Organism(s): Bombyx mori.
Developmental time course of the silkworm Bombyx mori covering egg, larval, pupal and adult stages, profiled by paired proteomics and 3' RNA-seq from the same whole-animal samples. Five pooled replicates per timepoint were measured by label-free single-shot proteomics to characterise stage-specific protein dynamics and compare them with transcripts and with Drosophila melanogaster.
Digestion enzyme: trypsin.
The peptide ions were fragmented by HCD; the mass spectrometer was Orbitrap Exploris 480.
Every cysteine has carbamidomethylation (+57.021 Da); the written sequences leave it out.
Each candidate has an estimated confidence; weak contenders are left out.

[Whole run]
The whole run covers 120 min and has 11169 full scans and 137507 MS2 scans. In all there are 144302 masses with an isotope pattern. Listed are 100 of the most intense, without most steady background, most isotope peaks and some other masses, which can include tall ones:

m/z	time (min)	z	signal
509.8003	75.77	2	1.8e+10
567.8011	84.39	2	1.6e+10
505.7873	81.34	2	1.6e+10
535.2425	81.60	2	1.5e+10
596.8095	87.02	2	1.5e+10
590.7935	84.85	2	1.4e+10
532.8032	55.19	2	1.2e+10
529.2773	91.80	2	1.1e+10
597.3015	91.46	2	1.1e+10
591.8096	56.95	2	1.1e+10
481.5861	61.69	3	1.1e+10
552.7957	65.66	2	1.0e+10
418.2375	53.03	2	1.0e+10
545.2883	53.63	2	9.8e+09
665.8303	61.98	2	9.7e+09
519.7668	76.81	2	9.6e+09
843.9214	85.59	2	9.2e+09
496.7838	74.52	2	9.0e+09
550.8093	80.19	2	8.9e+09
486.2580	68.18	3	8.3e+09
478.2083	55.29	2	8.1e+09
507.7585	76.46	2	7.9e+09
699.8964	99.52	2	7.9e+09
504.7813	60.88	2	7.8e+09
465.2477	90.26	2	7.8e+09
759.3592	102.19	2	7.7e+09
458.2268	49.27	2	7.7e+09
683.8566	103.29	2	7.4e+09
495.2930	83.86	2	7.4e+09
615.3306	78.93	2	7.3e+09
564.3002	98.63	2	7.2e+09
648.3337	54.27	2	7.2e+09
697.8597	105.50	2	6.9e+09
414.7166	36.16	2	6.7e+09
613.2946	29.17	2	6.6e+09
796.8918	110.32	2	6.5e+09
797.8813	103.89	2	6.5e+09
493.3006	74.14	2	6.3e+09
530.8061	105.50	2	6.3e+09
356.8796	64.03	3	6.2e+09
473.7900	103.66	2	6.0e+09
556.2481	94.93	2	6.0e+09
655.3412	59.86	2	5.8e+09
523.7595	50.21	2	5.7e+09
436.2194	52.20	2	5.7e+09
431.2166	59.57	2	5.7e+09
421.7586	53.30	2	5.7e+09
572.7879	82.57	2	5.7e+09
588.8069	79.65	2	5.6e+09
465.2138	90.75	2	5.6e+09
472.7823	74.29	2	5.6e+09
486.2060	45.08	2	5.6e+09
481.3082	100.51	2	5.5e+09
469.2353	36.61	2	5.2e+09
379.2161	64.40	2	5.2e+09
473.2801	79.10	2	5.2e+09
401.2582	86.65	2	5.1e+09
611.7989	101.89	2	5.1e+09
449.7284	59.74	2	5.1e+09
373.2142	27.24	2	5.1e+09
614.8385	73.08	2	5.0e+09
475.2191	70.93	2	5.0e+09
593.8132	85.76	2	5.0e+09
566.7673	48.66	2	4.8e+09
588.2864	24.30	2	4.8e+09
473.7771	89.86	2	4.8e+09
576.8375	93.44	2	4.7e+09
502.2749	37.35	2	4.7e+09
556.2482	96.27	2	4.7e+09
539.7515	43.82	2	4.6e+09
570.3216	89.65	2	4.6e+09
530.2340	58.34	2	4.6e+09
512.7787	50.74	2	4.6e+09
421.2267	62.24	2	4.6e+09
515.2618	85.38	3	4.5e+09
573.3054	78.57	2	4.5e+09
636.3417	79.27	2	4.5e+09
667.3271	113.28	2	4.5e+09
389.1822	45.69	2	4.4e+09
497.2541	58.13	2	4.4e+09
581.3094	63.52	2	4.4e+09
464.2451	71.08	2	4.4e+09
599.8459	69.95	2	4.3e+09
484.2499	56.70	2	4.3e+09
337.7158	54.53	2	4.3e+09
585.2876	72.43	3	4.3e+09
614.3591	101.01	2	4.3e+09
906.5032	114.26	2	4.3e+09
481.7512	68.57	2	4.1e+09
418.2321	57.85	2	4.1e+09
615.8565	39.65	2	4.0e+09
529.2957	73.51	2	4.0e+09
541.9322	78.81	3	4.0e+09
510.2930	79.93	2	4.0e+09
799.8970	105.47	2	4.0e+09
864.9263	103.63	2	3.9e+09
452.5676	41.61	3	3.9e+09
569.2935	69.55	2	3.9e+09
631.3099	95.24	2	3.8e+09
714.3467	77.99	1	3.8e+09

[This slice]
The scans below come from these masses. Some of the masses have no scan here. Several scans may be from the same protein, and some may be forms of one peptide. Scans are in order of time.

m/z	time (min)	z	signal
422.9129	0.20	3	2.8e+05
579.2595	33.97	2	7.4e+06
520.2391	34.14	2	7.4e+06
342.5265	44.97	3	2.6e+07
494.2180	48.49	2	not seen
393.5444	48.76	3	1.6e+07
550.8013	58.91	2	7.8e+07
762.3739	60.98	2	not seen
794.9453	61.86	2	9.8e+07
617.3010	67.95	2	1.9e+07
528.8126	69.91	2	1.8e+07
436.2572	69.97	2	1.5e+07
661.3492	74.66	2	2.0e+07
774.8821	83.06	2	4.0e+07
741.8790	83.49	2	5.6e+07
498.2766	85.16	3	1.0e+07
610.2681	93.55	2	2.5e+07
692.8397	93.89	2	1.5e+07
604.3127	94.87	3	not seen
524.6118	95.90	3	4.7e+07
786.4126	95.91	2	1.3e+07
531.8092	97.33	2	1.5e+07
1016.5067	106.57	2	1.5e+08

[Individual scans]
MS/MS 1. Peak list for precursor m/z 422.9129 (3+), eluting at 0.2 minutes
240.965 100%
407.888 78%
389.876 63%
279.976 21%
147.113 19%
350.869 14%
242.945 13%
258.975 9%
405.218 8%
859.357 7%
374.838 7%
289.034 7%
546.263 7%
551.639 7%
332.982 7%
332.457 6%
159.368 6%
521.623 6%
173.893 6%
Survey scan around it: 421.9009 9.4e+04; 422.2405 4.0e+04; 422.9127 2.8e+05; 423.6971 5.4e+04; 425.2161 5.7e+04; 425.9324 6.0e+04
Best match: not identified

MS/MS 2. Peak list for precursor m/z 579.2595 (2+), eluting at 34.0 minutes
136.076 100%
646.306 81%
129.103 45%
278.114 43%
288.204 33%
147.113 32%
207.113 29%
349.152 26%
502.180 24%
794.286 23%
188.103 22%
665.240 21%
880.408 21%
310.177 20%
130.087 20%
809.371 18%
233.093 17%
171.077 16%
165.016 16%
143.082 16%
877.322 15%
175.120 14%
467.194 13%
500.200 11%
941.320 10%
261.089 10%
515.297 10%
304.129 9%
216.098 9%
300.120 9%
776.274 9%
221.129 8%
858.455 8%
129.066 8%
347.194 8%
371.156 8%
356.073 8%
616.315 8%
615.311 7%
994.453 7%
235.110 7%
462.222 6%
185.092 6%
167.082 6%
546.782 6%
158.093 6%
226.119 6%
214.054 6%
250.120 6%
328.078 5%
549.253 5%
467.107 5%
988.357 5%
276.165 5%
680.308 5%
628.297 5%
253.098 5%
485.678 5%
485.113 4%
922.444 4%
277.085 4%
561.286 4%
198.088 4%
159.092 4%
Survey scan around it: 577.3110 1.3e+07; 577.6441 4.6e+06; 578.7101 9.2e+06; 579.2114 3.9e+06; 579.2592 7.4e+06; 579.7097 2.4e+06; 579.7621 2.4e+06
Best match: YNAYPSDAEK (very high, 99%)
Source protein: Homeobox domain-containing protein (A0A8R2AP10)
Interpreted peaks:
136.076 100% <Y immonium>
646.306 81% <y6>
129.103 45% <y1-H2O>
278.114 43% <b2>
288.204 33% <?>
147.113 32% <y1>
207.113 29% <AY-CO internal>
349.152 26% <b3>
502.180 24% <?>
794.286 23% <?>
188.103 22% <?>
665.240 21% <?>
880.408 21% <y8>
310.177 20% <?>
130.087 20% <y1-NH3>
809.371 18% <y7>
233.093 17% <?>
171.077 16% <?>
165.016 16% <?>
143.082 16% <?>
877.322 15% <?>
175.120 14% <?>
467.194 13% <?>
500.200 11% <PSDAE internal>
941.320 10% <?>
261.089 10% <b2-NH3>
515.297 10% <?>
304.129 9% <?>
216.098 9% <?>
300.120 9% <PSD internal>
776.274 9% <?>
221.129 8% <?>
858.455 8% <?>
129.066 8% <?>
347.194 8% <y3>
371.156 8% <PSDA internal>
356.073 8% <?>
616.315 8% <?>
615.311 7% <?>
994.453 7% <y9>
235.110 7% <AY internal>
462.222 6% <y4>
185.092 6% <PS internal>
167.082 6% <PS-H2O internal>
546.782 6% <?>
158.093 6% <?>
226.119 6% <?>
214.054 6% <?>
250.120 6% <a2>
328.078 5% <?>
549.253 5% <y5>
467.107 5% <?>
988.357 5% <?>
276.165 5% <?>
680.308 5% <?>
628.297 5% <y6-H2O>
253.098 5% <?>
485.678 5% <?>
485.113 4% <?>
922.444 4% <?>
277.085 4% <?>
561.286 4% <?>
198.088 4% <?>
159.092 4% <?>

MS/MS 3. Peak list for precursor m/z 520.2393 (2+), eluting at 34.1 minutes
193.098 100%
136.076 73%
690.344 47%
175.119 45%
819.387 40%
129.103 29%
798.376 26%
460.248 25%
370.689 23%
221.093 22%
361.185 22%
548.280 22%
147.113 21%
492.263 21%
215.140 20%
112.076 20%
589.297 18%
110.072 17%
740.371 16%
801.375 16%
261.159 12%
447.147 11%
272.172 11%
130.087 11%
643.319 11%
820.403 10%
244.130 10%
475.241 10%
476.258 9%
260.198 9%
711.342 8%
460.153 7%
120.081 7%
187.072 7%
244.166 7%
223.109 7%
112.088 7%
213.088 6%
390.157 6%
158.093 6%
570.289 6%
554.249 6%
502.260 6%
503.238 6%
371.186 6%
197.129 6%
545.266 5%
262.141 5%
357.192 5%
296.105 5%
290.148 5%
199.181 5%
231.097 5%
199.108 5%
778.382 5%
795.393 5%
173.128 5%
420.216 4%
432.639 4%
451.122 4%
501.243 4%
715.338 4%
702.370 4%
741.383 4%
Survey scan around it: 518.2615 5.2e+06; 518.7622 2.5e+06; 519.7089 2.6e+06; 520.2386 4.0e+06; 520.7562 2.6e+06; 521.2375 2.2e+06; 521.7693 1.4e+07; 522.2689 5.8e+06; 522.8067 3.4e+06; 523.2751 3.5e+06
Best match: GYETEVGER (very high, 99%)
Source protein: Iron-sulfur clusters transporter ABCB7, mitochondrial (A0A8R2ALV4)
Interpreted peaks:
193.098 100% <a2>
136.076 73% <Y immonium>
690.344 47% <y6>
175.119 45% <y1>
819.387 40% <y7>
129.103 29% <?>
798.376 26% <?>
460.248 25% <?>
370.689 23% <?>
221.093 22% <b2>
361.185 22% <y3>
548.280 22% <?>
147.113 21% <?>
492.263 21% <?>
215.140 20% <?>
112.076 20% <?>
589.297 18% <y5>
110.072 17% <?>
740.371 16% <?>
801.375 16% <y7-H2O>
261.159 12% <?>
447.147 11% <?>
272.172 11% <?>
130.087 11% <?>
643.319 11% <?>
820.403 10% <?>
244.130 10% <?>
475.241 10% <?>
476.258 9% <?>
260.198 9% <?>
711.342 8% <?>
460.153 7% <?>
120.081 7% <?>
187.072 7% <GE internal>
244.166 7% <?>
223.109 7% <?>
112.088 7% <R-NH3 immonium>
213.088 6% <ET-H2O internal>
390.157 6% <?>
158.093 6% <y1-NH3>
570.289 6% <?>
554.249 6% <?>
502.260 6% <?>
503.238 6% <?>
371.186 6% <?>
197.129 6% <?>
545.266 5% <?>
262.141 5% <?>
357.192 5% <?>
296.105 5% <?>
290.148 5% <?>
199.181 5% <?>
231.097 5% <ET internal>
199.108 5% <?>
778.382 5% <?>
795.393 5% <?>
173.128 5% <?>
420.216 4% <?>
432.639 4% <?>
451.122 4% <?>
501.243 4% <?>
715.338 4% <?>
702.370 4% <?>
741.383 4% <?>

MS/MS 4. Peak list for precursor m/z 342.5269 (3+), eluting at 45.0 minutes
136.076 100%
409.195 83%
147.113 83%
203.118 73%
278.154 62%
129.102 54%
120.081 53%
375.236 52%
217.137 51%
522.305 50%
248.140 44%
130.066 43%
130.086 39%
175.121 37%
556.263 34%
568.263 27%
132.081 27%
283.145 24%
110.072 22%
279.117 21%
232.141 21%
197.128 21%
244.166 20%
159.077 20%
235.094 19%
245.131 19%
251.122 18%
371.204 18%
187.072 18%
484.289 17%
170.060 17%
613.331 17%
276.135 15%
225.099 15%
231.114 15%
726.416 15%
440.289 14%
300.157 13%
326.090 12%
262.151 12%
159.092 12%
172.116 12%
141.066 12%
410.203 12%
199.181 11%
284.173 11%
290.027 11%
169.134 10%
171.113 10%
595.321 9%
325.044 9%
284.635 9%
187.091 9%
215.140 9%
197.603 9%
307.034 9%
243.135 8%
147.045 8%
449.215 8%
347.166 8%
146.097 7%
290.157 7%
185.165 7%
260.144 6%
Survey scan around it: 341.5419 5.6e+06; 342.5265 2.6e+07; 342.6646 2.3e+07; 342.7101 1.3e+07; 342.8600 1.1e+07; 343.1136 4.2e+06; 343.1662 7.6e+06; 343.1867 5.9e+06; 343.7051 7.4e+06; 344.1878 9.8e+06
Best match: LGELEISHK (very high, 99%)
Source protein: Serine/threonine protein phosphatase 2A regulatory subunit (101735318, A0A8R2AG70)
Interpreted peaks:
136.076 100% <?>
409.195 83% <?>
147.113 83% <y1>
203.118 73% <?>
278.154 62% <?>
129.102 54% <y1-H2O>
120.081 53% <?>
375.236 52% <?>
217.137 51% <?>
522.305 50% <?>
248.140 44% <?>
130.066 43% <?>
130.086 39% <y1-NH3>
175.121 37% <?>
556.263 34% <?>
568.263 27% <?>
132.081 27% <?>
283.145 24% <?>
110.072 22% <H immonium>
279.117 21% <?>
232.141 21% <?>
197.128 21% <?>
244.166 20% <?>
159.077 20% <?>
235.094 19% <?>
245.131 19% <?>
251.122 18% <?>
371.204 18% <y3>
187.072 18% <?>
484.289 17% <y4>
170.060 17% <?>
613.331 17% <y5>
276.135 15% <?>
225.099 15% <?>
231.114 15% <?>
726.416 15% <y6>
440.289 14% <?>
300.157 13% <b3>
326.090 12% <?>
262.151 12% <?>
159.092 12% <?>
172.116 12% <?>
141.066 12% <?>
410.203 12% <?>
199.181 11% <?>
284.173 11% <y2>
290.027 11% <?>
169.134 10% <?>
171.113 10% <b2>
595.321 9% <y5-H2O>
325.044 9% <?>
284.635 9% <?>
187.091 9% <?>
215.140 9% <?>
197.603 9% <?>
307.034 9% <?>
243.135 8% <?>
147.045 8% <?>
449.215 8% <?>
347.166 8% <?>
146.097 7% <?>
290.157 7% <?>
185.165 7% <?>
260.144 6% <?>

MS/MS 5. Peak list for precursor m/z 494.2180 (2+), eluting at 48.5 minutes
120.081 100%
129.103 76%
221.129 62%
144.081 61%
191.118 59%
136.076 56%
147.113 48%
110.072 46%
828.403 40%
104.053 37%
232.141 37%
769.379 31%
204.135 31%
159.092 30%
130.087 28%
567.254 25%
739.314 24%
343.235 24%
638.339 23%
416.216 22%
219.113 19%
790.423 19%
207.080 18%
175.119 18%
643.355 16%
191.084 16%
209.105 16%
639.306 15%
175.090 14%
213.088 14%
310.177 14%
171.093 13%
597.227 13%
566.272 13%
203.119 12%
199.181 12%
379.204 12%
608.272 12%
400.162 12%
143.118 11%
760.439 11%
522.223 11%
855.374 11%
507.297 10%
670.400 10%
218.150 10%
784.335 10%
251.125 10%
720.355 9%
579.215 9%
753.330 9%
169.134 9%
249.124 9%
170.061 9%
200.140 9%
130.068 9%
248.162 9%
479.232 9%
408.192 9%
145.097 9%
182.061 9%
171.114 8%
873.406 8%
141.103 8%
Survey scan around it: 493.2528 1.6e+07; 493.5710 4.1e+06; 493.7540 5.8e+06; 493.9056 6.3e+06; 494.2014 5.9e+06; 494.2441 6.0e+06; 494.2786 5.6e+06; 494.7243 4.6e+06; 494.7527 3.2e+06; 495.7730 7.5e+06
Best match: TFMEMNSK (high, 95%)
Source protein: Serine/threonine protein phosphatase 2A regulatory subunit (101735318, A0A8R2AG70)
Interpreted peaks:
120.081 100% <F immonium>
129.103 76% <y1-H2O>
221.129 62% <a2>
144.081 61% <?>
191.118 59% <?>
136.076 56% <?>
147.113 48% <y1>
110.072 46% <?>
828.403 40% <?>
104.053 37% <M immonium>
232.141 37% <?>
769.379 31% <?>
204.135 31% <?>
159.092 30% <?>
130.087 28% <y1-NH3>
567.254 25% <?>
739.314 24% <y6>
343.235 24% <?>
638.339 23% <?>
416.216 22% <?>
219.113 19% <?>
790.423 19% <?>
207.080 18% <?>
175.119 18% <?>
643.355 16% <?>
191.084 16% <?>
209.105 16% <?>
639.306 15% <?>
175.090 14% <?>
213.088 14% <?>
310.177 14% <?>
171.093 13% <?>
597.227 13% <?>
566.272 13% <?>
203.119 12% <?>
199.181 12% <?>
379.204 12% <?>
608.272 12% <y5>
400.162 12% <?>
143.118 11% <?>
760.439 11% <?>
522.223 11% <?>
855.374 11% <?>
507.297 10% <?>
670.400 10% <?>
218.150 10% <?>
784.335 10% <?>
251.125 10% <?>
720.355 9% <?>
579.215 9% <?>
753.330 9% <?>
169.134 9% <?>
249.124 9% <b2>
170.061 9% <?>
200.140 9% <?>
130.068 9% <?>
248.162 9% <?>
479.232 9% <y4>
408.192 9% <?>
145.097 9% <?>
182.061 9% <?>
171.114 8% <?>
873.406 8% <?>
141.103 8% <?>

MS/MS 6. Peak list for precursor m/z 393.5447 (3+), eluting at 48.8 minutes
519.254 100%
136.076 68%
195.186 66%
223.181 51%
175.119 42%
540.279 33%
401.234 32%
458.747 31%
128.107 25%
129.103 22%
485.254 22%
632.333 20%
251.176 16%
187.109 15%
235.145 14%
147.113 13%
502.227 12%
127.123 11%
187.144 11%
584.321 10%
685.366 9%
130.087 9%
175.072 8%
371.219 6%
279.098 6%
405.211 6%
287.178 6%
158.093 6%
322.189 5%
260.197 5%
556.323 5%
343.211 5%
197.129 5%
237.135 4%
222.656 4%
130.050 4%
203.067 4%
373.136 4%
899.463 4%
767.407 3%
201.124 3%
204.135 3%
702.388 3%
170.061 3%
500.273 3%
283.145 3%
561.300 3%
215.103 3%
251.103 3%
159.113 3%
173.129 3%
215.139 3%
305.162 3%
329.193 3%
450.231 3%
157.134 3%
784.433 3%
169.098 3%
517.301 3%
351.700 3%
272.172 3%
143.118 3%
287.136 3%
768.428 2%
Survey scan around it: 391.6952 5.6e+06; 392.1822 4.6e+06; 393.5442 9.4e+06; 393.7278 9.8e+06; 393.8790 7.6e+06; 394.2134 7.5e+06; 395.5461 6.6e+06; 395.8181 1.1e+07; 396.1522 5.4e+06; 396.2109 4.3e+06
Best match: VYDVEELRR (very high, 99%)
Source protein: Prominin-like protein (A0A8R2M4N8)
Interpreted peaks:
519.254 100% <?>
136.076 68% <Y immonium>
195.186 66% <?>
223.181 51% <?>
175.119 42% <y1>
540.279 33% <y8++>
401.234 32% <y6++>
458.747 31% <y7++>
128.107 25% <?>
129.103 22% <?>
485.254 22% <?>
632.333 20% <?>
251.176 16% <?>
187.109 15% <?>
235.145 14% <a2>
147.113 13% <?>
502.227 12% <?>
127.123 11% <?>
187.144 11% <?>
584.321 10% <?>
685.366 9% <y5-NH3>
130.087 9% <?>
175.072 8% <?>
371.219 6% <?>
279.098 6% <?>
405.211 6% <?>
287.178 6% <y4++>
158.093 6% <y1-NH3>
322.189 5% <?>
260.197 5% <?>
556.323 5% <y4-NH3>
343.211 5% <?>
197.129 5% <?>
237.135 4% <?>
222.656 4% <y3++>
130.050 4% <?>
203.067 4% <?>
373.136 4% <?>
899.463 4% <y7-NH3>
767.407 3% <?>
201.124 3% <?>
204.135 3% <?>
702.388 3% <y5>
170.061 3% <?>
500.273 3% <?>
283.145 3% <?>
561.300 3% <?>
215.103 3% <?>
251.103 3% <?>
159.113 3% <?>
173.129 3% <?>
215.139 3% <?>
305.162 3% <?>
329.193 3% <?>
450.231 3% <y7-NH3++>
157.134 3% <?>
784.433 3% <y6-NH3>
169.098 3% <?>
517.301 3% <?>
351.700 3% <y5++>
272.172 3% <?>
143.118 3% <?>
287.136 3% <?>
768.428 2% <?>

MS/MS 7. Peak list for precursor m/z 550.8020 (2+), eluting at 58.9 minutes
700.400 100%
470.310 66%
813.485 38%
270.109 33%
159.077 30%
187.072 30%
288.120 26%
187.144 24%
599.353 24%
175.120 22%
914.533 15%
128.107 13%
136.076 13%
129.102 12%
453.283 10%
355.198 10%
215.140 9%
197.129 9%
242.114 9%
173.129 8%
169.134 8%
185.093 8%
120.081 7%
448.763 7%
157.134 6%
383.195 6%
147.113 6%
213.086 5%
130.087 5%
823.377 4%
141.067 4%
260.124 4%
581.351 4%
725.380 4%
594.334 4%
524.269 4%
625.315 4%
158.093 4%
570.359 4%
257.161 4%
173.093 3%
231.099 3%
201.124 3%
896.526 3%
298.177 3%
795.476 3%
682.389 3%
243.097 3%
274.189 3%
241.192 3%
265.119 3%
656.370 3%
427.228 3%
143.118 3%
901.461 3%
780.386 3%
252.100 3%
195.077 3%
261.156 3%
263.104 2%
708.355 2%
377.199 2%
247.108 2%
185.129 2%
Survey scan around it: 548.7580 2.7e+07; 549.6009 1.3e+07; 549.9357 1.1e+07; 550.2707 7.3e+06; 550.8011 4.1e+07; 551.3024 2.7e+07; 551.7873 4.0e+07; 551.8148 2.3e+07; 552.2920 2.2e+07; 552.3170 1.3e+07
Best match: DATLTEPVVR (very high, 99%)
Source protein: Serine/threonine protein phosphatase 2A regulatory subunit (101735318, A0A8R2AG70)
Interpreted peaks:
700.400 100% <y6>
470.310 66% <y4>
813.485 38% <y7>
270.109 33% <b3-H2O>
159.077 30% <a2>
187.072 30% <b2>
288.120 26% <b3>
187.144 24% <TL-CO internal>
599.353 24% <y5>
175.120 22% <y1>
914.533 15% <y8>
128.107 13% <?>
136.076 13% <?>
129.102 12% <?>
453.283 10% <y4-NH3>
355.198 10% <?>
215.140 9% <TL internal>
197.129 9% <PV internal>
242.114 9% <?>
173.129 8% <?>
169.134 8% <PV-CO internal>
185.093 8% <?>
120.081 7% <?>
448.763 7% <y8-H2O++>
157.134 6% <?>
383.195 6% <b4-H2O>
147.113 6% <?>
213.086 5% <TE-H2O internal>
130.087 5% <?>
823.377 4% <?>
141.067 4% <?>
260.124 4% <a3>
581.351 4% <?>
725.380 4% <?>
594.334 4% <?>
524.269 4% <?>
625.315 4% <?>
158.093 4% <y1-NH3>
570.359 4% <?>
257.161 4% <y2-NH3>
173.093 3% <AT internal>
231.099 3% <TE internal>
201.124 3% <?>
896.526 3% <y8-H2O>
298.177 3% <?>
795.476 3% <y7-H2O>
682.389 3% <y6-H2O>
243.097 3% <?>
274.189 3% <y2>
241.192 3% <?>
265.119 3% <?>
656.370 3% <?>
427.228 3% <?>
143.118 3% <?>
901.461 3% <?>
780.386 3% <?>
252.100 3% <?>
195.077 3% <?>
261.156 3% <?>
263.104 2% <?>
708.355 2% <?>
377.199 2% <?>
247.108 2% <?>
185.129 2% <?>

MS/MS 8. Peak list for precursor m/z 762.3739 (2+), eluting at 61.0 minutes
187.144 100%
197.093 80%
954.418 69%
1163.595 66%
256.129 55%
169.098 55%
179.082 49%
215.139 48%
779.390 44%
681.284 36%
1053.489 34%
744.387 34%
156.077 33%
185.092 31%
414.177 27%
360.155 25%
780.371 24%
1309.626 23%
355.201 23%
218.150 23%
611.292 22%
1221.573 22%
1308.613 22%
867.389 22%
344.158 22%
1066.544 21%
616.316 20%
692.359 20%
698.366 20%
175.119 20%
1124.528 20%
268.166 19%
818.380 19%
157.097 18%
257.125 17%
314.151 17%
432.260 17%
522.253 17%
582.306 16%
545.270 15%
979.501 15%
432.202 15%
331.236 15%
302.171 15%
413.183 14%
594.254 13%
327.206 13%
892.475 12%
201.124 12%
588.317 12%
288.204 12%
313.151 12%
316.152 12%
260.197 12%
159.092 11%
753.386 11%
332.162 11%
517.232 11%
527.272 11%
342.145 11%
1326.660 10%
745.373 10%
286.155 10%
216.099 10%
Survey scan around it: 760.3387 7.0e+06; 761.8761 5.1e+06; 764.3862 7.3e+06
Best match: no reliable match

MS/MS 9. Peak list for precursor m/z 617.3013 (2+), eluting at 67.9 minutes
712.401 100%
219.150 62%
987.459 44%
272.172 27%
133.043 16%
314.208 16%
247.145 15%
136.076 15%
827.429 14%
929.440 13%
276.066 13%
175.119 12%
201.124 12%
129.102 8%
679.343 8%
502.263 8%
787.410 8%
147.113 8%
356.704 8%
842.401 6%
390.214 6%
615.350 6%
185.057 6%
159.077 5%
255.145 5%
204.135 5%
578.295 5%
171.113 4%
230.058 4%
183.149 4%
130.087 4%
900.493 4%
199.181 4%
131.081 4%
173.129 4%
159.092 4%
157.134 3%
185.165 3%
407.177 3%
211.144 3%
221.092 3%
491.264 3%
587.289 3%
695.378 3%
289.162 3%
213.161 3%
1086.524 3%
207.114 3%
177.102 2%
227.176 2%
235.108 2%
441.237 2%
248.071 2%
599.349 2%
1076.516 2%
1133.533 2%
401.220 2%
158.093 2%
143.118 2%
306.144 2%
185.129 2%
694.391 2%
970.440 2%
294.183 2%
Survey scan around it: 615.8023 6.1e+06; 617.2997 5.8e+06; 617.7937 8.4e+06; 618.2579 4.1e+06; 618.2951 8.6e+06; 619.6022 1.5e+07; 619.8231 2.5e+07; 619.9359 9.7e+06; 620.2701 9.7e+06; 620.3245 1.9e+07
Best match: FVCDPLTEPR (very high, 99%)
Source protein: Prominin-like protein (A0A8R2M4N8)
Interpreted peaks:
712.401 100% <y6>
219.150 62% <a2>
987.459 44% <y8>
272.172 27% <y2>
133.043 16% <C(cam) immonium>
314.208 16% <?>
247.145 15% <b2>
136.076 15% <?>
827.429 14% <y7>
929.440 13% <?>
276.066 13% <CD internal>
175.119 12% <y1>
201.124 12% <?>
129.102 8% <?>
679.343 8% <?>
502.263 8% <y4>
787.410 8% <?>
147.113 8% <?>
356.704 8% <y6++>
842.401 6% <?>
390.214 6% <?>
615.350 6% <y5>
185.057 6% <?>
159.077 5% <?>
255.145 5% <y2-NH3>
204.135 5% <?>
578.295 5% <?>
171.113 4% <?>
230.058 4% <?>
183.149 4% <PL-CO internal>
130.087 4% <?>
900.493 4% <?>
199.181 4% <?>
131.081 4% <?>
173.129 4% <?>
159.092 4% <?>
157.134 3% <?>
185.165 3% <?>
407.177 3% <b3>
211.144 3% <PL internal>
221.092 3% <?>
491.264 3% <?>
587.289 3% <?>
695.378 3% <y6-NH3>
289.162 3% <?>
213.161 3% <?>
1086.524 3% <y9>
207.114 3% <?>
177.102 2% <?>
227.176 2% <?>
235.108 2% <?>
441.237 2% <PLTE internal>
248.071 2% <CD-CO internal>
599.349 2% <?>
1076.516 2% <?>
1133.533 2% <?>
401.220 2% <y3>
158.093 2% <y1-NH3>
143.118 2% <?>
306.144 2% <?>
185.129 2% <?>
694.391 2% <y6-H2O>
970.440 2% <y8-NH3>
294.183 2% <?>
Probably mixed in: TGFSYTSTWGK (2+, m/z 617.79): y1 147.113, b2 159.077, y2 204.135, b3 306.144, y3 390.214, y4 491.264, y5 578.295, y6 679.343, y7 842.401, y8 929.440, y10 1133.533

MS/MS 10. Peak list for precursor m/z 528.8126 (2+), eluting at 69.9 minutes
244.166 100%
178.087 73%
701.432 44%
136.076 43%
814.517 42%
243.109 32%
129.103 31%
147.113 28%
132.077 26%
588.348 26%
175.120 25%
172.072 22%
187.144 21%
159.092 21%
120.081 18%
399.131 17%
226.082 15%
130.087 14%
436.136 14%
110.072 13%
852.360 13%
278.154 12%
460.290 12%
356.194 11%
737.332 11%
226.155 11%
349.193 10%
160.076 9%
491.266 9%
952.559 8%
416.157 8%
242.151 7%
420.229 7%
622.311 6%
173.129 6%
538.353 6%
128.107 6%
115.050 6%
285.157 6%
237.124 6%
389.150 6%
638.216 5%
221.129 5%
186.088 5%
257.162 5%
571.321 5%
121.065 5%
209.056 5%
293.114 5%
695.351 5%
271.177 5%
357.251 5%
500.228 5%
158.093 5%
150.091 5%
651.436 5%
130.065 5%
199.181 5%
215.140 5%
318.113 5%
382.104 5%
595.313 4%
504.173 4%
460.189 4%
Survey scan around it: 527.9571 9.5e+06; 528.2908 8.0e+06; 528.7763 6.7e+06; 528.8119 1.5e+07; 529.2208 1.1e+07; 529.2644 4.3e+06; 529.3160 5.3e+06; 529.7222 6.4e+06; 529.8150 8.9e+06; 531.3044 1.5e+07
Best match: NQLLQTLAR (very high, 99%)
Source protein: Prominin-like protein (A0A8R2M4N8)
Interpreted peaks:
244.166 100% <?>
178.087 73% <?>
701.432 44% <y6>
136.076 43% <?>
814.517 42% <y7>
243.109 32% <b2>
129.103 31% <?>
147.113 28% <?>
132.077 26% <?>
588.348 26% <y5>
175.120 25% <y1>
172.072 22% <?>
187.144 21% <?>
159.092 21% <?>
120.081 18% <?>
399.131 17% <?>
226.082 15% <b2-NH3>
130.087 14% <?>
436.136 14% <?>
110.072 13% <?>
852.360 13% <?>
278.154 12% <?>
460.290 12% <y4>
356.194 11% <b3>
737.332 11% <?>
226.155 11% <?>
349.193 10% <?>
160.076 9% <?>
491.266 9% <?>
952.559 8% <?>
416.157 8% <?>
242.151 7% <?>
420.229 7% <?>
622.311 6% <?>
173.129 6% <?>
538.353 6% <?>
128.107 6% <?>
115.050 6% <?>
285.157 6% <?>
237.124 6% <?>
389.150 6% <?>
638.216 5% <?>
221.129 5% <?>
186.088 5% <?>
257.162 5% <?>
571.321 5% <y5-NH3>
121.065 5% <?>
209.056 5% <?>
293.114 5% <?>
695.351 5% <?>
271.177 5% <?>
357.251 5% <?>
500.228 5% <?>
158.093 5% <y1-NH3>
150.091 5% <?>
651.436 5% <?>
130.065 5% <?>
199.181 5% <?>
215.140 5% <?>
318.113 5% <?>
382.104 5% <?>
595.313 4% <?>
504.173 4% <?>
460.189 4% <?>

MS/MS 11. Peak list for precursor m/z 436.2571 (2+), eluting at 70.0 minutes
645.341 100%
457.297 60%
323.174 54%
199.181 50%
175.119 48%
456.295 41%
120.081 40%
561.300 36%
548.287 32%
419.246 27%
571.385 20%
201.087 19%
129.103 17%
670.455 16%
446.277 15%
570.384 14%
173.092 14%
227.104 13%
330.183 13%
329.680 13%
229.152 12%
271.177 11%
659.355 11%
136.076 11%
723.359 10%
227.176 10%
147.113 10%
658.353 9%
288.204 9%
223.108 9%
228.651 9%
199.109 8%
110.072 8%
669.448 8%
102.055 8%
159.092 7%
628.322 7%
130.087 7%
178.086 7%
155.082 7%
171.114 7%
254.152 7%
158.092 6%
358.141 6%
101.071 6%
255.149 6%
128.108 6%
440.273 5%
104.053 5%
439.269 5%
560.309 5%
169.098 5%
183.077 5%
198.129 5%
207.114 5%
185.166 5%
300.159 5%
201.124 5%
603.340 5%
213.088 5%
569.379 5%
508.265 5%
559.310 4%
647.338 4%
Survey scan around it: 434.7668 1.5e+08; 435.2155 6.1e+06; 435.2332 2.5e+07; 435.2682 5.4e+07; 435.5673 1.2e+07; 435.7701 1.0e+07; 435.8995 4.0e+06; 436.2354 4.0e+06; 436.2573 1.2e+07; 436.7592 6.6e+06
Best match: ILPEMIR (high, 90%)
Source protein: Homeobox domain-containing protein (A0A8R2AP10)
Interpreted peaks:
645.341 100% <y5>
457.297 60% <?>
323.174 54% <y5++>
199.181 50% <a2>
175.119 48% <y1>
456.295 41% <?>
120.081 40% <?>
561.300 36% <?>
548.287 32% <y4>
419.246 27% <y3>
571.385 20% <?>
201.087 19% <?>
129.103 17% <?>
670.455 16% <?>
446.277 15% <?>
570.384 14% <?>
173.092 14% <?>
227.104 13% <?>
330.183 13% <?>
329.680 13% <?>
229.152 12% <?>
271.177 11% <y2-NH3>
659.355 11% <?>
136.076 11% <?>
723.359 10% <?>
227.176 10% <b2>
147.113 10% <?>
658.353 9% <?>
288.204 9% <y2>
223.108 9% <?>
228.651 9% <?>
199.109 8% <?>
110.072 8% <?>
669.448 8% <?>
102.055 8% <E immonium>
159.092 7% <?>
628.322 7% <?>
130.087 7% <?>
178.086 7% <?>
155.082 7% <?>
171.114 7% <?>
254.152 7% <?>
158.092 6% <y1-NH3>
358.141 6% <PEM internal>
101.071 6% <?>
255.149 6% <?>
128.108 6% <?>
440.273 5% <?>
104.053 5% <M immonium>
439.269 5% <?>
560.309 5% <?>
169.098 5% <?>
183.077 5% <?>
198.129 5% <?>
207.114 5% <?>
185.166 5% <?>
300.159 5% <?>
201.124 5% <?>
603.340 5% <?>
213.088 5% <?>
569.379 5% <?>
508.265 5% <?>
559.310 4% <?>
647.338 4% <?>

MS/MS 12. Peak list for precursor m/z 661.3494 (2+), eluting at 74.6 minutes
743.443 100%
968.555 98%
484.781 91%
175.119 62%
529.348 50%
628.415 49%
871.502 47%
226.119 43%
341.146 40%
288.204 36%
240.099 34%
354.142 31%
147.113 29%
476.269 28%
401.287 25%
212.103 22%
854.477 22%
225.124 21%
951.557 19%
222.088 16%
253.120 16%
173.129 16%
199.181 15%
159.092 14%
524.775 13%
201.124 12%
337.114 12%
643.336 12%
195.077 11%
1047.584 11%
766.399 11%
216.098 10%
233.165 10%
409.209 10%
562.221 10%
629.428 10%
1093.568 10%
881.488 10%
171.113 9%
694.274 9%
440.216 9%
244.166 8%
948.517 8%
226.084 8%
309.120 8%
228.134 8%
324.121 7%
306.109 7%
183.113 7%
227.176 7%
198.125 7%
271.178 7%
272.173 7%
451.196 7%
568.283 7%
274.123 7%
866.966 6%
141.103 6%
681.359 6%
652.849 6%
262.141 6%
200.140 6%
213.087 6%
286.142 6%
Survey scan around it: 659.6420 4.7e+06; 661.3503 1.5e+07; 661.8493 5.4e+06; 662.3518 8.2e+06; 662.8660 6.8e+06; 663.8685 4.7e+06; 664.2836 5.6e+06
Best match: unknown

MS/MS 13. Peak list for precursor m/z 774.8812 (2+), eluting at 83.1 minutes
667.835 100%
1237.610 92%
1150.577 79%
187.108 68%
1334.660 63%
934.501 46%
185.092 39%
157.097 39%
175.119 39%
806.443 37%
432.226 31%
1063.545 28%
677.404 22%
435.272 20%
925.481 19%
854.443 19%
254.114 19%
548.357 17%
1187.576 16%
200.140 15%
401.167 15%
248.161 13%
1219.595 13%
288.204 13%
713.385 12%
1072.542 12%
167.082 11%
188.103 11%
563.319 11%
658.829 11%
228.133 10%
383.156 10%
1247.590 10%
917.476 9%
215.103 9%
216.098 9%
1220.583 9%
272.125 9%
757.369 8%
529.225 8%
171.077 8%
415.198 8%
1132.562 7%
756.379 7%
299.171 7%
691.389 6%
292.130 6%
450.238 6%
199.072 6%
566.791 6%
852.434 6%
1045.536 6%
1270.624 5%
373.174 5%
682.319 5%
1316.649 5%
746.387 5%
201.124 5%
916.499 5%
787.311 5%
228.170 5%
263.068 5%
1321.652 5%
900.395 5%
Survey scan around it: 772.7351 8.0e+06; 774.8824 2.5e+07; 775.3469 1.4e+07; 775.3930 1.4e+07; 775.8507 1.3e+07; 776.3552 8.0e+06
Best match: DVPSSEQEELFIR (very high, 99%)
Source protein: Serine/threonine protein phosphatase 2A regulatory subunit (101735318, A0A8R2AG70)
Interpreted peaks:
667.835 100% <y11++>
1237.610 92% <y10>
1150.577 79% <y9>
187.108 68% <a2>
1334.660 63% <y11>
934.501 46% <y7>
185.092 39% <PS internal>
157.097 39% <PS-CO internal>
175.119 39% <y1>
806.443 37% <y6>
432.226 31% <?>
1063.545 28% <y8>
677.404 22% <y5>
435.272 20% <y3>
925.481 19% <?>
854.443 19% <?>
254.114 19% <PSS-H2O internal>
548.357 17% <y4>
1187.576 16% <?>
200.140 15% <?>
401.167 15% <PSSE internal>
248.161 13% <?>
1219.595 13% <y10-H2O>
288.204 13% <y2>
713.385 12% <?>
1072.542 12% <?>
167.082 11% <PS-H2O internal>
188.103 11% <?>
563.319 11% <?>
658.829 11% <y11-H2O++>
228.133 10% <?>
383.156 10% <?>
1247.590 10% <?>
917.476 9% <y7-NH3>
215.103 9% <b2>
216.098 9% <?>
1220.583 9% <y10-NH3>
272.125 9% <PSS internal>
757.369 8% <?>
529.225 8% <PSSEQ internal>
171.077 8% <?>
415.198 8% <?>
1132.562 7% <y9-H2O>
756.379 7% <?>
299.171 7% <?>
691.389 6% <?>
292.130 6% <?>
450.238 6% <?>
199.072 6% <?>
566.791 6% <y9-H2O++>
852.434 6% <?>
1045.536 6% <y8-H2O>
1270.624 5% <?>
373.174 5% <?>
682.319 5% <?>
1316.649 5% <y11-H2O>
746.387 5% <?>
201.124 5% <?>
916.499 5% <y7-H2O>
787.311 5% <?>
228.170 5% <?>
263.068 5% <?>
1321.652 5% <?>
900.395 5% <?>

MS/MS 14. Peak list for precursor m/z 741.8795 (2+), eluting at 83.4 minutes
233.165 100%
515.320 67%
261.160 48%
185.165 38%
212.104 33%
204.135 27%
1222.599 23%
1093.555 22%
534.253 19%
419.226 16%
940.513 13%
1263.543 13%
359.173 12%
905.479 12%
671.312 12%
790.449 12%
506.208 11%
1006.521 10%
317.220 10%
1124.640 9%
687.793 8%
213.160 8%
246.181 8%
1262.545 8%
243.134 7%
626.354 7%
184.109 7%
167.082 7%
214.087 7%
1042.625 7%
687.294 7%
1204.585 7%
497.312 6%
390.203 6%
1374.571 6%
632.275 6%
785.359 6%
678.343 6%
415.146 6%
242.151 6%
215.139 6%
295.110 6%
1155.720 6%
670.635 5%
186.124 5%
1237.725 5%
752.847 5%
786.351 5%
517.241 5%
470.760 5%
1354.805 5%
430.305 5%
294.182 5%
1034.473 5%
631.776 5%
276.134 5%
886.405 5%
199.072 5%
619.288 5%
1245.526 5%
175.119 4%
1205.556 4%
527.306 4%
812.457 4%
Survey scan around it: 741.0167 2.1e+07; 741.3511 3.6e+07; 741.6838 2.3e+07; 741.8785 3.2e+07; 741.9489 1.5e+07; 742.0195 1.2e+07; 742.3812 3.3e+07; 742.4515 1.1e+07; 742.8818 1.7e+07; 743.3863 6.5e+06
Best match: FLESTDFQPTIGK (very high, 99%)
Source protein: Serine/threonine protein phosphatase 2A regulatory subunit (101735318, A0A8R2AG70)
Interpreted peaks:
233.165 100% <a2>
515.320 67% <y5>
261.160 48% <b2>
185.165 38% <?>
212.104 33% <?>
204.135 27% <y2>
1222.599 23% <y11>
1093.555 22% <y10>
534.253 19% <?>
419.226 16% <?>
940.513 13% <?>
1263.543 13% <?>
359.173 12% <?>
905.479 12% <y8>
671.312 12% <?>
790.449 12% <y7>
506.208 11% <?>
1006.521 10% <y9>
317.220 10% <y3>
1124.640 9% <?>
687.793 8% <?>
213.160 8% <?>
246.181 8% <?>
1262.545 8% <?>
243.134 7% <LE internal>
626.354 7% <y6-NH3>
184.109 7% <?>
167.082 7% <?>
214.087 7% <?>
1042.625 7% <?>
687.294 7% <?>
1204.585 7% <y11-H2O>
497.312 6% <y5-H2O>
390.203 6% <b3>
1374.571 6% <?>
632.275 6% <?>
785.359 6% <?>
678.343 6% <?>
415.146 6% <?>
242.151 6% <?>
215.139 6% <TI internal>
295.110 6% <?>
1155.720 6% <?>
670.635 5% <?>
186.124 5% <y2-H2O>
1237.725 5% <?>
752.847 5% <?>
786.351 5% <?>
517.241 5% <?>
470.760 5% <?>
1354.805 5% <?>
430.305 5% <?>
294.182 5% <?>
1034.473 5% <?>
631.776 5% <?>
276.134 5% <FQ internal>
886.405 5% <?>
199.072 5% <?>
619.288 5% <?>
1245.526 5% <?>
175.119 4% <?>
1205.556 4% <?>
527.306 4% <?>
812.457 4% <?>
Probably mixed in: KAQLEELQIALVK (2+, m/z 741.95): y2 246.181, y4 430.305, b7 812.457, b8 940.513, b10 1124.640, b11 1237.725, y12 1354.805

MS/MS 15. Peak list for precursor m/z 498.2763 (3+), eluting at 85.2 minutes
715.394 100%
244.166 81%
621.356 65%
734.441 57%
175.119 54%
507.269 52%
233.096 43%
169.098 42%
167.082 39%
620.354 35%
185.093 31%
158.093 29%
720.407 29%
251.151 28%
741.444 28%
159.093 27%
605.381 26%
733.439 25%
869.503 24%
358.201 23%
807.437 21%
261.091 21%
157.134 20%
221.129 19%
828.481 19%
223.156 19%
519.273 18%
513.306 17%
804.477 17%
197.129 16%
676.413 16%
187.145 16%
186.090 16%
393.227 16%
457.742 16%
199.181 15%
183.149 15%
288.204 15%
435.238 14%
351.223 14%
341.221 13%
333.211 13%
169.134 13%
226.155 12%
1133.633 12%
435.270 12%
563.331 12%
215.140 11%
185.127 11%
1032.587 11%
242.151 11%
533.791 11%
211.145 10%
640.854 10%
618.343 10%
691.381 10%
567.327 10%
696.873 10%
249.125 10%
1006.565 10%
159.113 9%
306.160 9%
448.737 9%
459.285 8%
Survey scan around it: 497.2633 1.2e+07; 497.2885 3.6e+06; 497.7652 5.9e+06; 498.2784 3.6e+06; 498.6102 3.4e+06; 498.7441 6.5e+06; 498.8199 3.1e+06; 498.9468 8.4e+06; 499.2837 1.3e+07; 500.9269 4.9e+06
Best match: LAELHDAVLTWPK (low, 50%) or TDIVCARLQFLR picked at isotope +1 (very low, 20%)
Source protein: Iron-sulfur clusters transporter ABCB7, mitochondrial (A0A8R2ALV4), if the peptide is right
Interpreted peaks, taking the likeliest candidate:
715.394 100% <?>
244.166 81% <y2>
621.356 65% <?>
734.441 57% <?>
175.119 54% <?>
507.269 52% <?>
233.096 43% <?>
169.098 42% <?>
167.082 39% <?>
620.354 35% <?>
185.093 31% <?>
158.093 29% <?>
720.407 29% <?>
251.151 28% <?>
741.444 28% <?>
159.093 27% <W immonium>
605.381 26% <?>
733.439 25% <?>
869.503 24% <?>
358.201 23% <?>
807.437 21% <?>
261.091 21% <?>
157.134 20% <a2>
221.129 19% <?>
828.481 19% <?>
223.156 19% <?>
519.273 18% <?>
513.306 17% <?>
804.477 17% <?>
197.129 16% <?>
676.413 16% <?>
187.145 16% <?>
186.090 16% <?>
393.227 16% <?>
457.742 16% <?>
199.181 15% <?>
183.149 15% <?>
288.204 15% <?>
435.238 14% <?>
351.223 14% <?>
341.221 13% <?>
333.211 13% <?>
169.134 13% <?>
226.155 12% <y2-H2O>
1133.633 12% <?>
435.270 12% <?>
563.331 12% <?>
215.140 11% <?>
185.127 11% <b2>
1032.587 11% <?>
242.151 11% <?>
533.791 11% <y9++>
211.145 10% <?>
640.854 10% <?>
618.343 10% <?>
691.381 10% <?>
567.327 10% <?>
696.873 10% <?>
249.125 10% <?>
1006.565 10% <?>
159.113 9% <?>
306.160 9% <?>
448.737 9% <?>
459.285 8% <?>
Probably mixed in: ITFTDLQLKPYR (3+, m/z 498.95): y1 175.119, b2 215.140, y3 435.238, y4 563.331, y5 676.413, y6 804.477, y8 1032.587, y9 1133.633

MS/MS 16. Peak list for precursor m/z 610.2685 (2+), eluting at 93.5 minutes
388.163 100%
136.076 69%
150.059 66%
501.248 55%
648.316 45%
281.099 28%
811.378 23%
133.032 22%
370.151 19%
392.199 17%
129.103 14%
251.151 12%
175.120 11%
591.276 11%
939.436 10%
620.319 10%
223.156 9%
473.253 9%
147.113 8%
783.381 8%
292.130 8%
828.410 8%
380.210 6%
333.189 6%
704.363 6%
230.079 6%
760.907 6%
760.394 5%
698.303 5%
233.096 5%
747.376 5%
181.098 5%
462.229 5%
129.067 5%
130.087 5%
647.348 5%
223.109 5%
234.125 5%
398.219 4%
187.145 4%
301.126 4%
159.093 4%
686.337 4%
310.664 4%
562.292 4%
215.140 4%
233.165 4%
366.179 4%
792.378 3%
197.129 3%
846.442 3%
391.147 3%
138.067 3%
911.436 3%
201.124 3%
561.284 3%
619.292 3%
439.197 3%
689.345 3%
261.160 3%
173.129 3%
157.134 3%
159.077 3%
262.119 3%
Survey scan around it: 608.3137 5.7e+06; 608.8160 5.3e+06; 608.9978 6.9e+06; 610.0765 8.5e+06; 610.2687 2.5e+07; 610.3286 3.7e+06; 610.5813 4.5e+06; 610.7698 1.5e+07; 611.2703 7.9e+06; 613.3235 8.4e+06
Best match: not identified

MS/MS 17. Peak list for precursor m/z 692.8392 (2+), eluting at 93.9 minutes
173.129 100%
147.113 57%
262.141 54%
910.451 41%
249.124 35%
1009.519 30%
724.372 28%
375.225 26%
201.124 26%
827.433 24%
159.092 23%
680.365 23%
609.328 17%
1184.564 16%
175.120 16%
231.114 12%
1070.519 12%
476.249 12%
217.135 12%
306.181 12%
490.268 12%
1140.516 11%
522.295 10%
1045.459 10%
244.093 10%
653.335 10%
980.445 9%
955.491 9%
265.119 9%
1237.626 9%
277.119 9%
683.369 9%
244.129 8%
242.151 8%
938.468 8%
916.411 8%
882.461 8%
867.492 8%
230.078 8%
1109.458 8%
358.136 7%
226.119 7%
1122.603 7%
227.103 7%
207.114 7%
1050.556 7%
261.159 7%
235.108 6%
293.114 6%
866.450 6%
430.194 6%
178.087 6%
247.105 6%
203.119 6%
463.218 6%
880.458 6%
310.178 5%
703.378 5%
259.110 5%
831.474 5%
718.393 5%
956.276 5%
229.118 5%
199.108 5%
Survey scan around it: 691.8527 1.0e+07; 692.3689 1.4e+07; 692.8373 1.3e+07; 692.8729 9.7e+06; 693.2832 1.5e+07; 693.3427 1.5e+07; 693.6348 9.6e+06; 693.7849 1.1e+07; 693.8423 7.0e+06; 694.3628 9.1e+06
Best match: no confident match

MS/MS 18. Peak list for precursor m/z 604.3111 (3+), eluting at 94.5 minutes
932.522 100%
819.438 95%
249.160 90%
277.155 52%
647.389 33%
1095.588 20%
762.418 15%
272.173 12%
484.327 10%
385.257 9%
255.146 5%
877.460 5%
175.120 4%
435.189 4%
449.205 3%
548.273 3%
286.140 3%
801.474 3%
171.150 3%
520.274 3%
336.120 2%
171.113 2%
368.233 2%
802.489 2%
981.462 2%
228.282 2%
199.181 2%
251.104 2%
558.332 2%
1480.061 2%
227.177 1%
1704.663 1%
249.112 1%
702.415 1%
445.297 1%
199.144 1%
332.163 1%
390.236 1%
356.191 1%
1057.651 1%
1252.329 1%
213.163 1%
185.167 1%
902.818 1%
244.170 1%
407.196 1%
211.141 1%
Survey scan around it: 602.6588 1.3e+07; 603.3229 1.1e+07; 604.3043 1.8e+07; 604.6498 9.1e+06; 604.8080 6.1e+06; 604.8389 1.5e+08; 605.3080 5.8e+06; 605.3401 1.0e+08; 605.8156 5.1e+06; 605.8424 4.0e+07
Best match: no peptide assigned
A peptide near this m/z would explain some peaks: IYIGDYVLPR (2+, m/z 604.84): y1 175.120, y2 272.173, b2 277.155, y3 385.257, b3 390.236, y4 484.327, y5 647.389, y6 762.418, y7 819.438, y8 932.522, y9 1095.588

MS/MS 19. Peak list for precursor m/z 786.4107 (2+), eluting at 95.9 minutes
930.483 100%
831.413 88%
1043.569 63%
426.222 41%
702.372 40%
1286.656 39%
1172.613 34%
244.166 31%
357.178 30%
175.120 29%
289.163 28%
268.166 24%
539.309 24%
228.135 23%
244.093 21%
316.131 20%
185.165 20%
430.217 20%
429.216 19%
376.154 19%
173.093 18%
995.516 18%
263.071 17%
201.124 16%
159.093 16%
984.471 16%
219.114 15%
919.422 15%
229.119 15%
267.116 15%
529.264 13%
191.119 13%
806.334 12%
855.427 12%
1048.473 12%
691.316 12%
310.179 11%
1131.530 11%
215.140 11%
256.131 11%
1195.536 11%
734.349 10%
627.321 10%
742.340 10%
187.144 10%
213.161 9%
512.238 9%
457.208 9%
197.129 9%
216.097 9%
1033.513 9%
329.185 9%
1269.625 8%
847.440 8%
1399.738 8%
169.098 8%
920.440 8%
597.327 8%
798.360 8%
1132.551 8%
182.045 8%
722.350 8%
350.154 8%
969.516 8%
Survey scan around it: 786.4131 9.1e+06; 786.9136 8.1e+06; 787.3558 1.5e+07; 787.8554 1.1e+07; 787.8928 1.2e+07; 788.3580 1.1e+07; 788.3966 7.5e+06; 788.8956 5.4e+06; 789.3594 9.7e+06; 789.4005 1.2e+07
Best match: ATLNELVEYIHGGR (very high, 99%)
Source protein: Serine/threonine protein phosphatase 2A regulatory subunit (101735318, A0A8R2AG70)
Interpreted peaks:
930.483 100% <y8>
831.413 88% <y7>
1043.569 63% <y9>
426.222 41% <y4>
702.372 40% <y6>
1286.656 39% <y11>
1172.613 34% <y10>
244.166 31% <?>
357.178 30% <LNE internal>
175.120 29% <y1>
289.163 28% <y3>
268.166 24% <b3-H2O>
539.309 24% <y5>
228.135 23% <LN internal>
244.093 21% <NE internal>
316.131 20% <?>
185.165 20% <LV-CO internal>
430.217 20% <?>
429.216 19% <?>
376.154 19% <?>
173.093 18% <b2>
995.516 18% <?>
263.071 17% <?>
201.124 16% <?>
159.093 16% <?>
984.471 16% <?>
219.114 15% <?>
919.422 15% <?>
229.119 15% <?>
267.116 15% <?>
529.264 13% <b5>
191.119 13% <?>
806.334 12% <?>
855.427 12% <?>
1048.473 12% <?>
691.316 12% <?>
310.179 11% <?>
1131.530 11% <?>
215.140 11% <TL internal>
256.131 11% <?>
1195.536 11% <?>
734.349 10% <?>
627.321 10% <?>
742.340 10% <?>
187.144 10% <TL-CO internal>
213.161 9% <LV internal>
512.238 9% <b5-NH3>
457.208 9% <?>
197.129 9% <TL-H2O internal>
216.097 9% <NE-CO internal>
1033.513 9% <?>
329.185 9% <TLN internal>
1269.625 8% <y11-NH3>
847.440 8% <?>
1399.738 8% <y12>
169.098 8% <?>
920.440 8% <?>
597.327 8% <?>
798.360 8% <?>
1132.551 8% <?>
182.045 8% <?>
722.350 8% <?>
350.154 8% <?>
969.516 8% <?>
Probably mixed in: LDM[Oxidation]FELDSFM[Oxidation]YK (2+, m/z 785.84): b2 229.119, y2 310.179, b3 376.154, y5 691.316, y7 919.422, y8 1048.473, y9 1195.536

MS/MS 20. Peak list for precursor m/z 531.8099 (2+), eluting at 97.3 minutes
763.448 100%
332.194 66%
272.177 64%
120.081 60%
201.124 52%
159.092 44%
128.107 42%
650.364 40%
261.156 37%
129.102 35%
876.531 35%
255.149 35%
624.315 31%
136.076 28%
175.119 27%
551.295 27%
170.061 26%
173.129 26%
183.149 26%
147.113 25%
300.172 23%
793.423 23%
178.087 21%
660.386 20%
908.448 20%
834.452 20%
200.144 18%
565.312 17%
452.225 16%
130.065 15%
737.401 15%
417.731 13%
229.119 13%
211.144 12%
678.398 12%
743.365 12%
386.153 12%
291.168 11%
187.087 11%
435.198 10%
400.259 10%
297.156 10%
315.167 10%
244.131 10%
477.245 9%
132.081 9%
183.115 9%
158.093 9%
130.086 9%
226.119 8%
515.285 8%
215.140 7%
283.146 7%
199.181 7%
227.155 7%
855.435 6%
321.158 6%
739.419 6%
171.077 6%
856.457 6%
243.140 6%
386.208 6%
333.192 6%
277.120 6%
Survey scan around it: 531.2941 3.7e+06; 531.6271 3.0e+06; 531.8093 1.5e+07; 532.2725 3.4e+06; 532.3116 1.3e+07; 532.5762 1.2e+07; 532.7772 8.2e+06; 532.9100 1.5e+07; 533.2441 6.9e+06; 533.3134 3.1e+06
Best match: WLLVVNYR (very high, 99%)
Source protein: Prominin-like protein (A0A8R2M4N8)
Interpreted peaks:
763.448 100% <y6>
332.194 66% <?>
272.177 64% <a2>
120.081 60% <?>
201.124 52% <?>
159.092 44% <W immonium>
128.107 42% <?>
650.364 40% <y5>
261.156 37% <?>
129.102 35% <?>
876.531 35% <y7>
255.149 35% <?>
624.315 31% <?>
136.076 28% <Y immonium>
175.119 27% <y1>
551.295 27% <y4>
170.061 26% <?>
173.129 26% <?>
183.149 26% <?>
147.113 25% <?>
300.172 23% <b2>
793.423 23% <?>
178.087 21% <?>
660.386 20% <?>
908.448 20% <?>
834.452 20% <?>
200.144 18% <?>
565.312 17% <?>
452.225 16% <y3>
130.065 15% <?>
737.401 15% <?>
417.731 13% <?>
229.119 13% <?>
211.144 12% <?>
678.398 12% <?>
743.365 12% <?>
386.153 12% <?>
291.168 11% <?>
187.087 11% <?>
435.198 10% <y3-NH3>
400.259 10% <?>
297.156 10% <?>
315.167 10% <?>
244.131 10% <?>
477.245 9% <?>
132.081 9% <?>
183.115 9% <?>
158.093 9% <y1-NH3>
130.086 9% <?>
226.119 8% <?>
515.285 8% <?>
215.140 7% <?>
283.146 7% <?>
199.181 7% <?>
227.155 7% <?>
855.435 6% <?>
321.158 6% <y2-NH3>
739.419 6% <?>
171.077 6% <?>
856.457 6% <?>
243.140 6% <?>
386.208 6% <?>
333.192 6% <?>
277.120 6% <?>
Probably mixed in: LDPLFGSWK (2+, m/z 531.79): y1 147.113, b2 229.119, y2 333.192, y4 477.245, y5 624.315, y6 737.401, y7 834.452

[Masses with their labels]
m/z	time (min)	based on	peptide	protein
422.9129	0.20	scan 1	unknown	-
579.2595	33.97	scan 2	YNAYPSDAEK	Homeobox domain-containing protein (A0A8R2AP10)
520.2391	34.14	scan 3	GYETEVGER	Iron-sulfur clusters transporter ABCB7, mitochondrial (A0A8R2ALV4)
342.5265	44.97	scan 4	LGELEISHK	Serine/threonine protein phosphatase 2A regulatory subunit (A0A8R2AG70)
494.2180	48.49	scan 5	TFMEMNSK	Serine/threonine protein phosphatase 2A regulatory subunit (A0A8R2AG70)
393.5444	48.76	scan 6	VYDVEELRR	Prominin-like protein (A0A8R2M4N8)
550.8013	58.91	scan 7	DATLTEPVVR	Serine/threonine protein phosphatase 2A regulatory subunit (A0A8R2AG70)
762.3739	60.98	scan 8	unknown	-
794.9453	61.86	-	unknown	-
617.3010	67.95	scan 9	FVCDPLTEPR	Prominin-like protein (A0A8R2M4N8)
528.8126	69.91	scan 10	NQLLQTLAR	Prominin-like protein (A0A8R2M4N8)
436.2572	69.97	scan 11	ILPEMIR	Homeobox domain-containing protein (A0A8R2AP10)
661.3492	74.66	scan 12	unknown	-
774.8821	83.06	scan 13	DVPSSEQEELFIR	Serine/threonine protein phosphatase 2A regulatory subunit (A0A8R2AG70)
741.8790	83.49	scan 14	FLESTDFQPTIGK	Serine/threonine protein phosphatase 2A regulatory subunit (A0A8R2AG70)
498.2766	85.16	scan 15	LAELHDAVLTWPK (uncertain)	Iron-sulfur clusters transporter ABCB7, mitochondrial (A0A8R2ALV4), if the peptide is right
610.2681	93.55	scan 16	unknown	-
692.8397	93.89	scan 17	unknown	-
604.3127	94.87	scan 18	unknown	-
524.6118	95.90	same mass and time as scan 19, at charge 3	ATLNELVEYIHGGR	Serine/threonine protein phosphatase 2A regulatory subunit (A0A8R2AG70)
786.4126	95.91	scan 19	ATLNELVEYIHGGR	Serine/threonine protein phosphatase 2A regulatory subunit (A0A8R2AG70)
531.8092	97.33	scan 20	WLLVVNYR	Prominin-like protein (A0A8R2M4N8)
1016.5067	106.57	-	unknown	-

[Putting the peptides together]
- Scans 2 and 11: 2 peptides of Homeobox domain-containing protein (A0A8R2AP10). These scans cover residues 86-95 and 120-126 of its 364 residues.
- Scans 4, 5, 7, 13, 14 and 19: 6 peptides of Serine/threonine protein phosphatase 2A regulatory subunit (101735318, A0A8R2AG70). These scans cover residues 47-59, 85-98, 155-167, 289-298, 407-414 and 444-452 of its 462 residues.
- Scans 6, 9, 10 and 20: 4 peptides of Prominin-like protein (A0A8R2M4N8). These scans cover residues 222-229, 302-310, 523-532 and 583-591 of its 947 residues.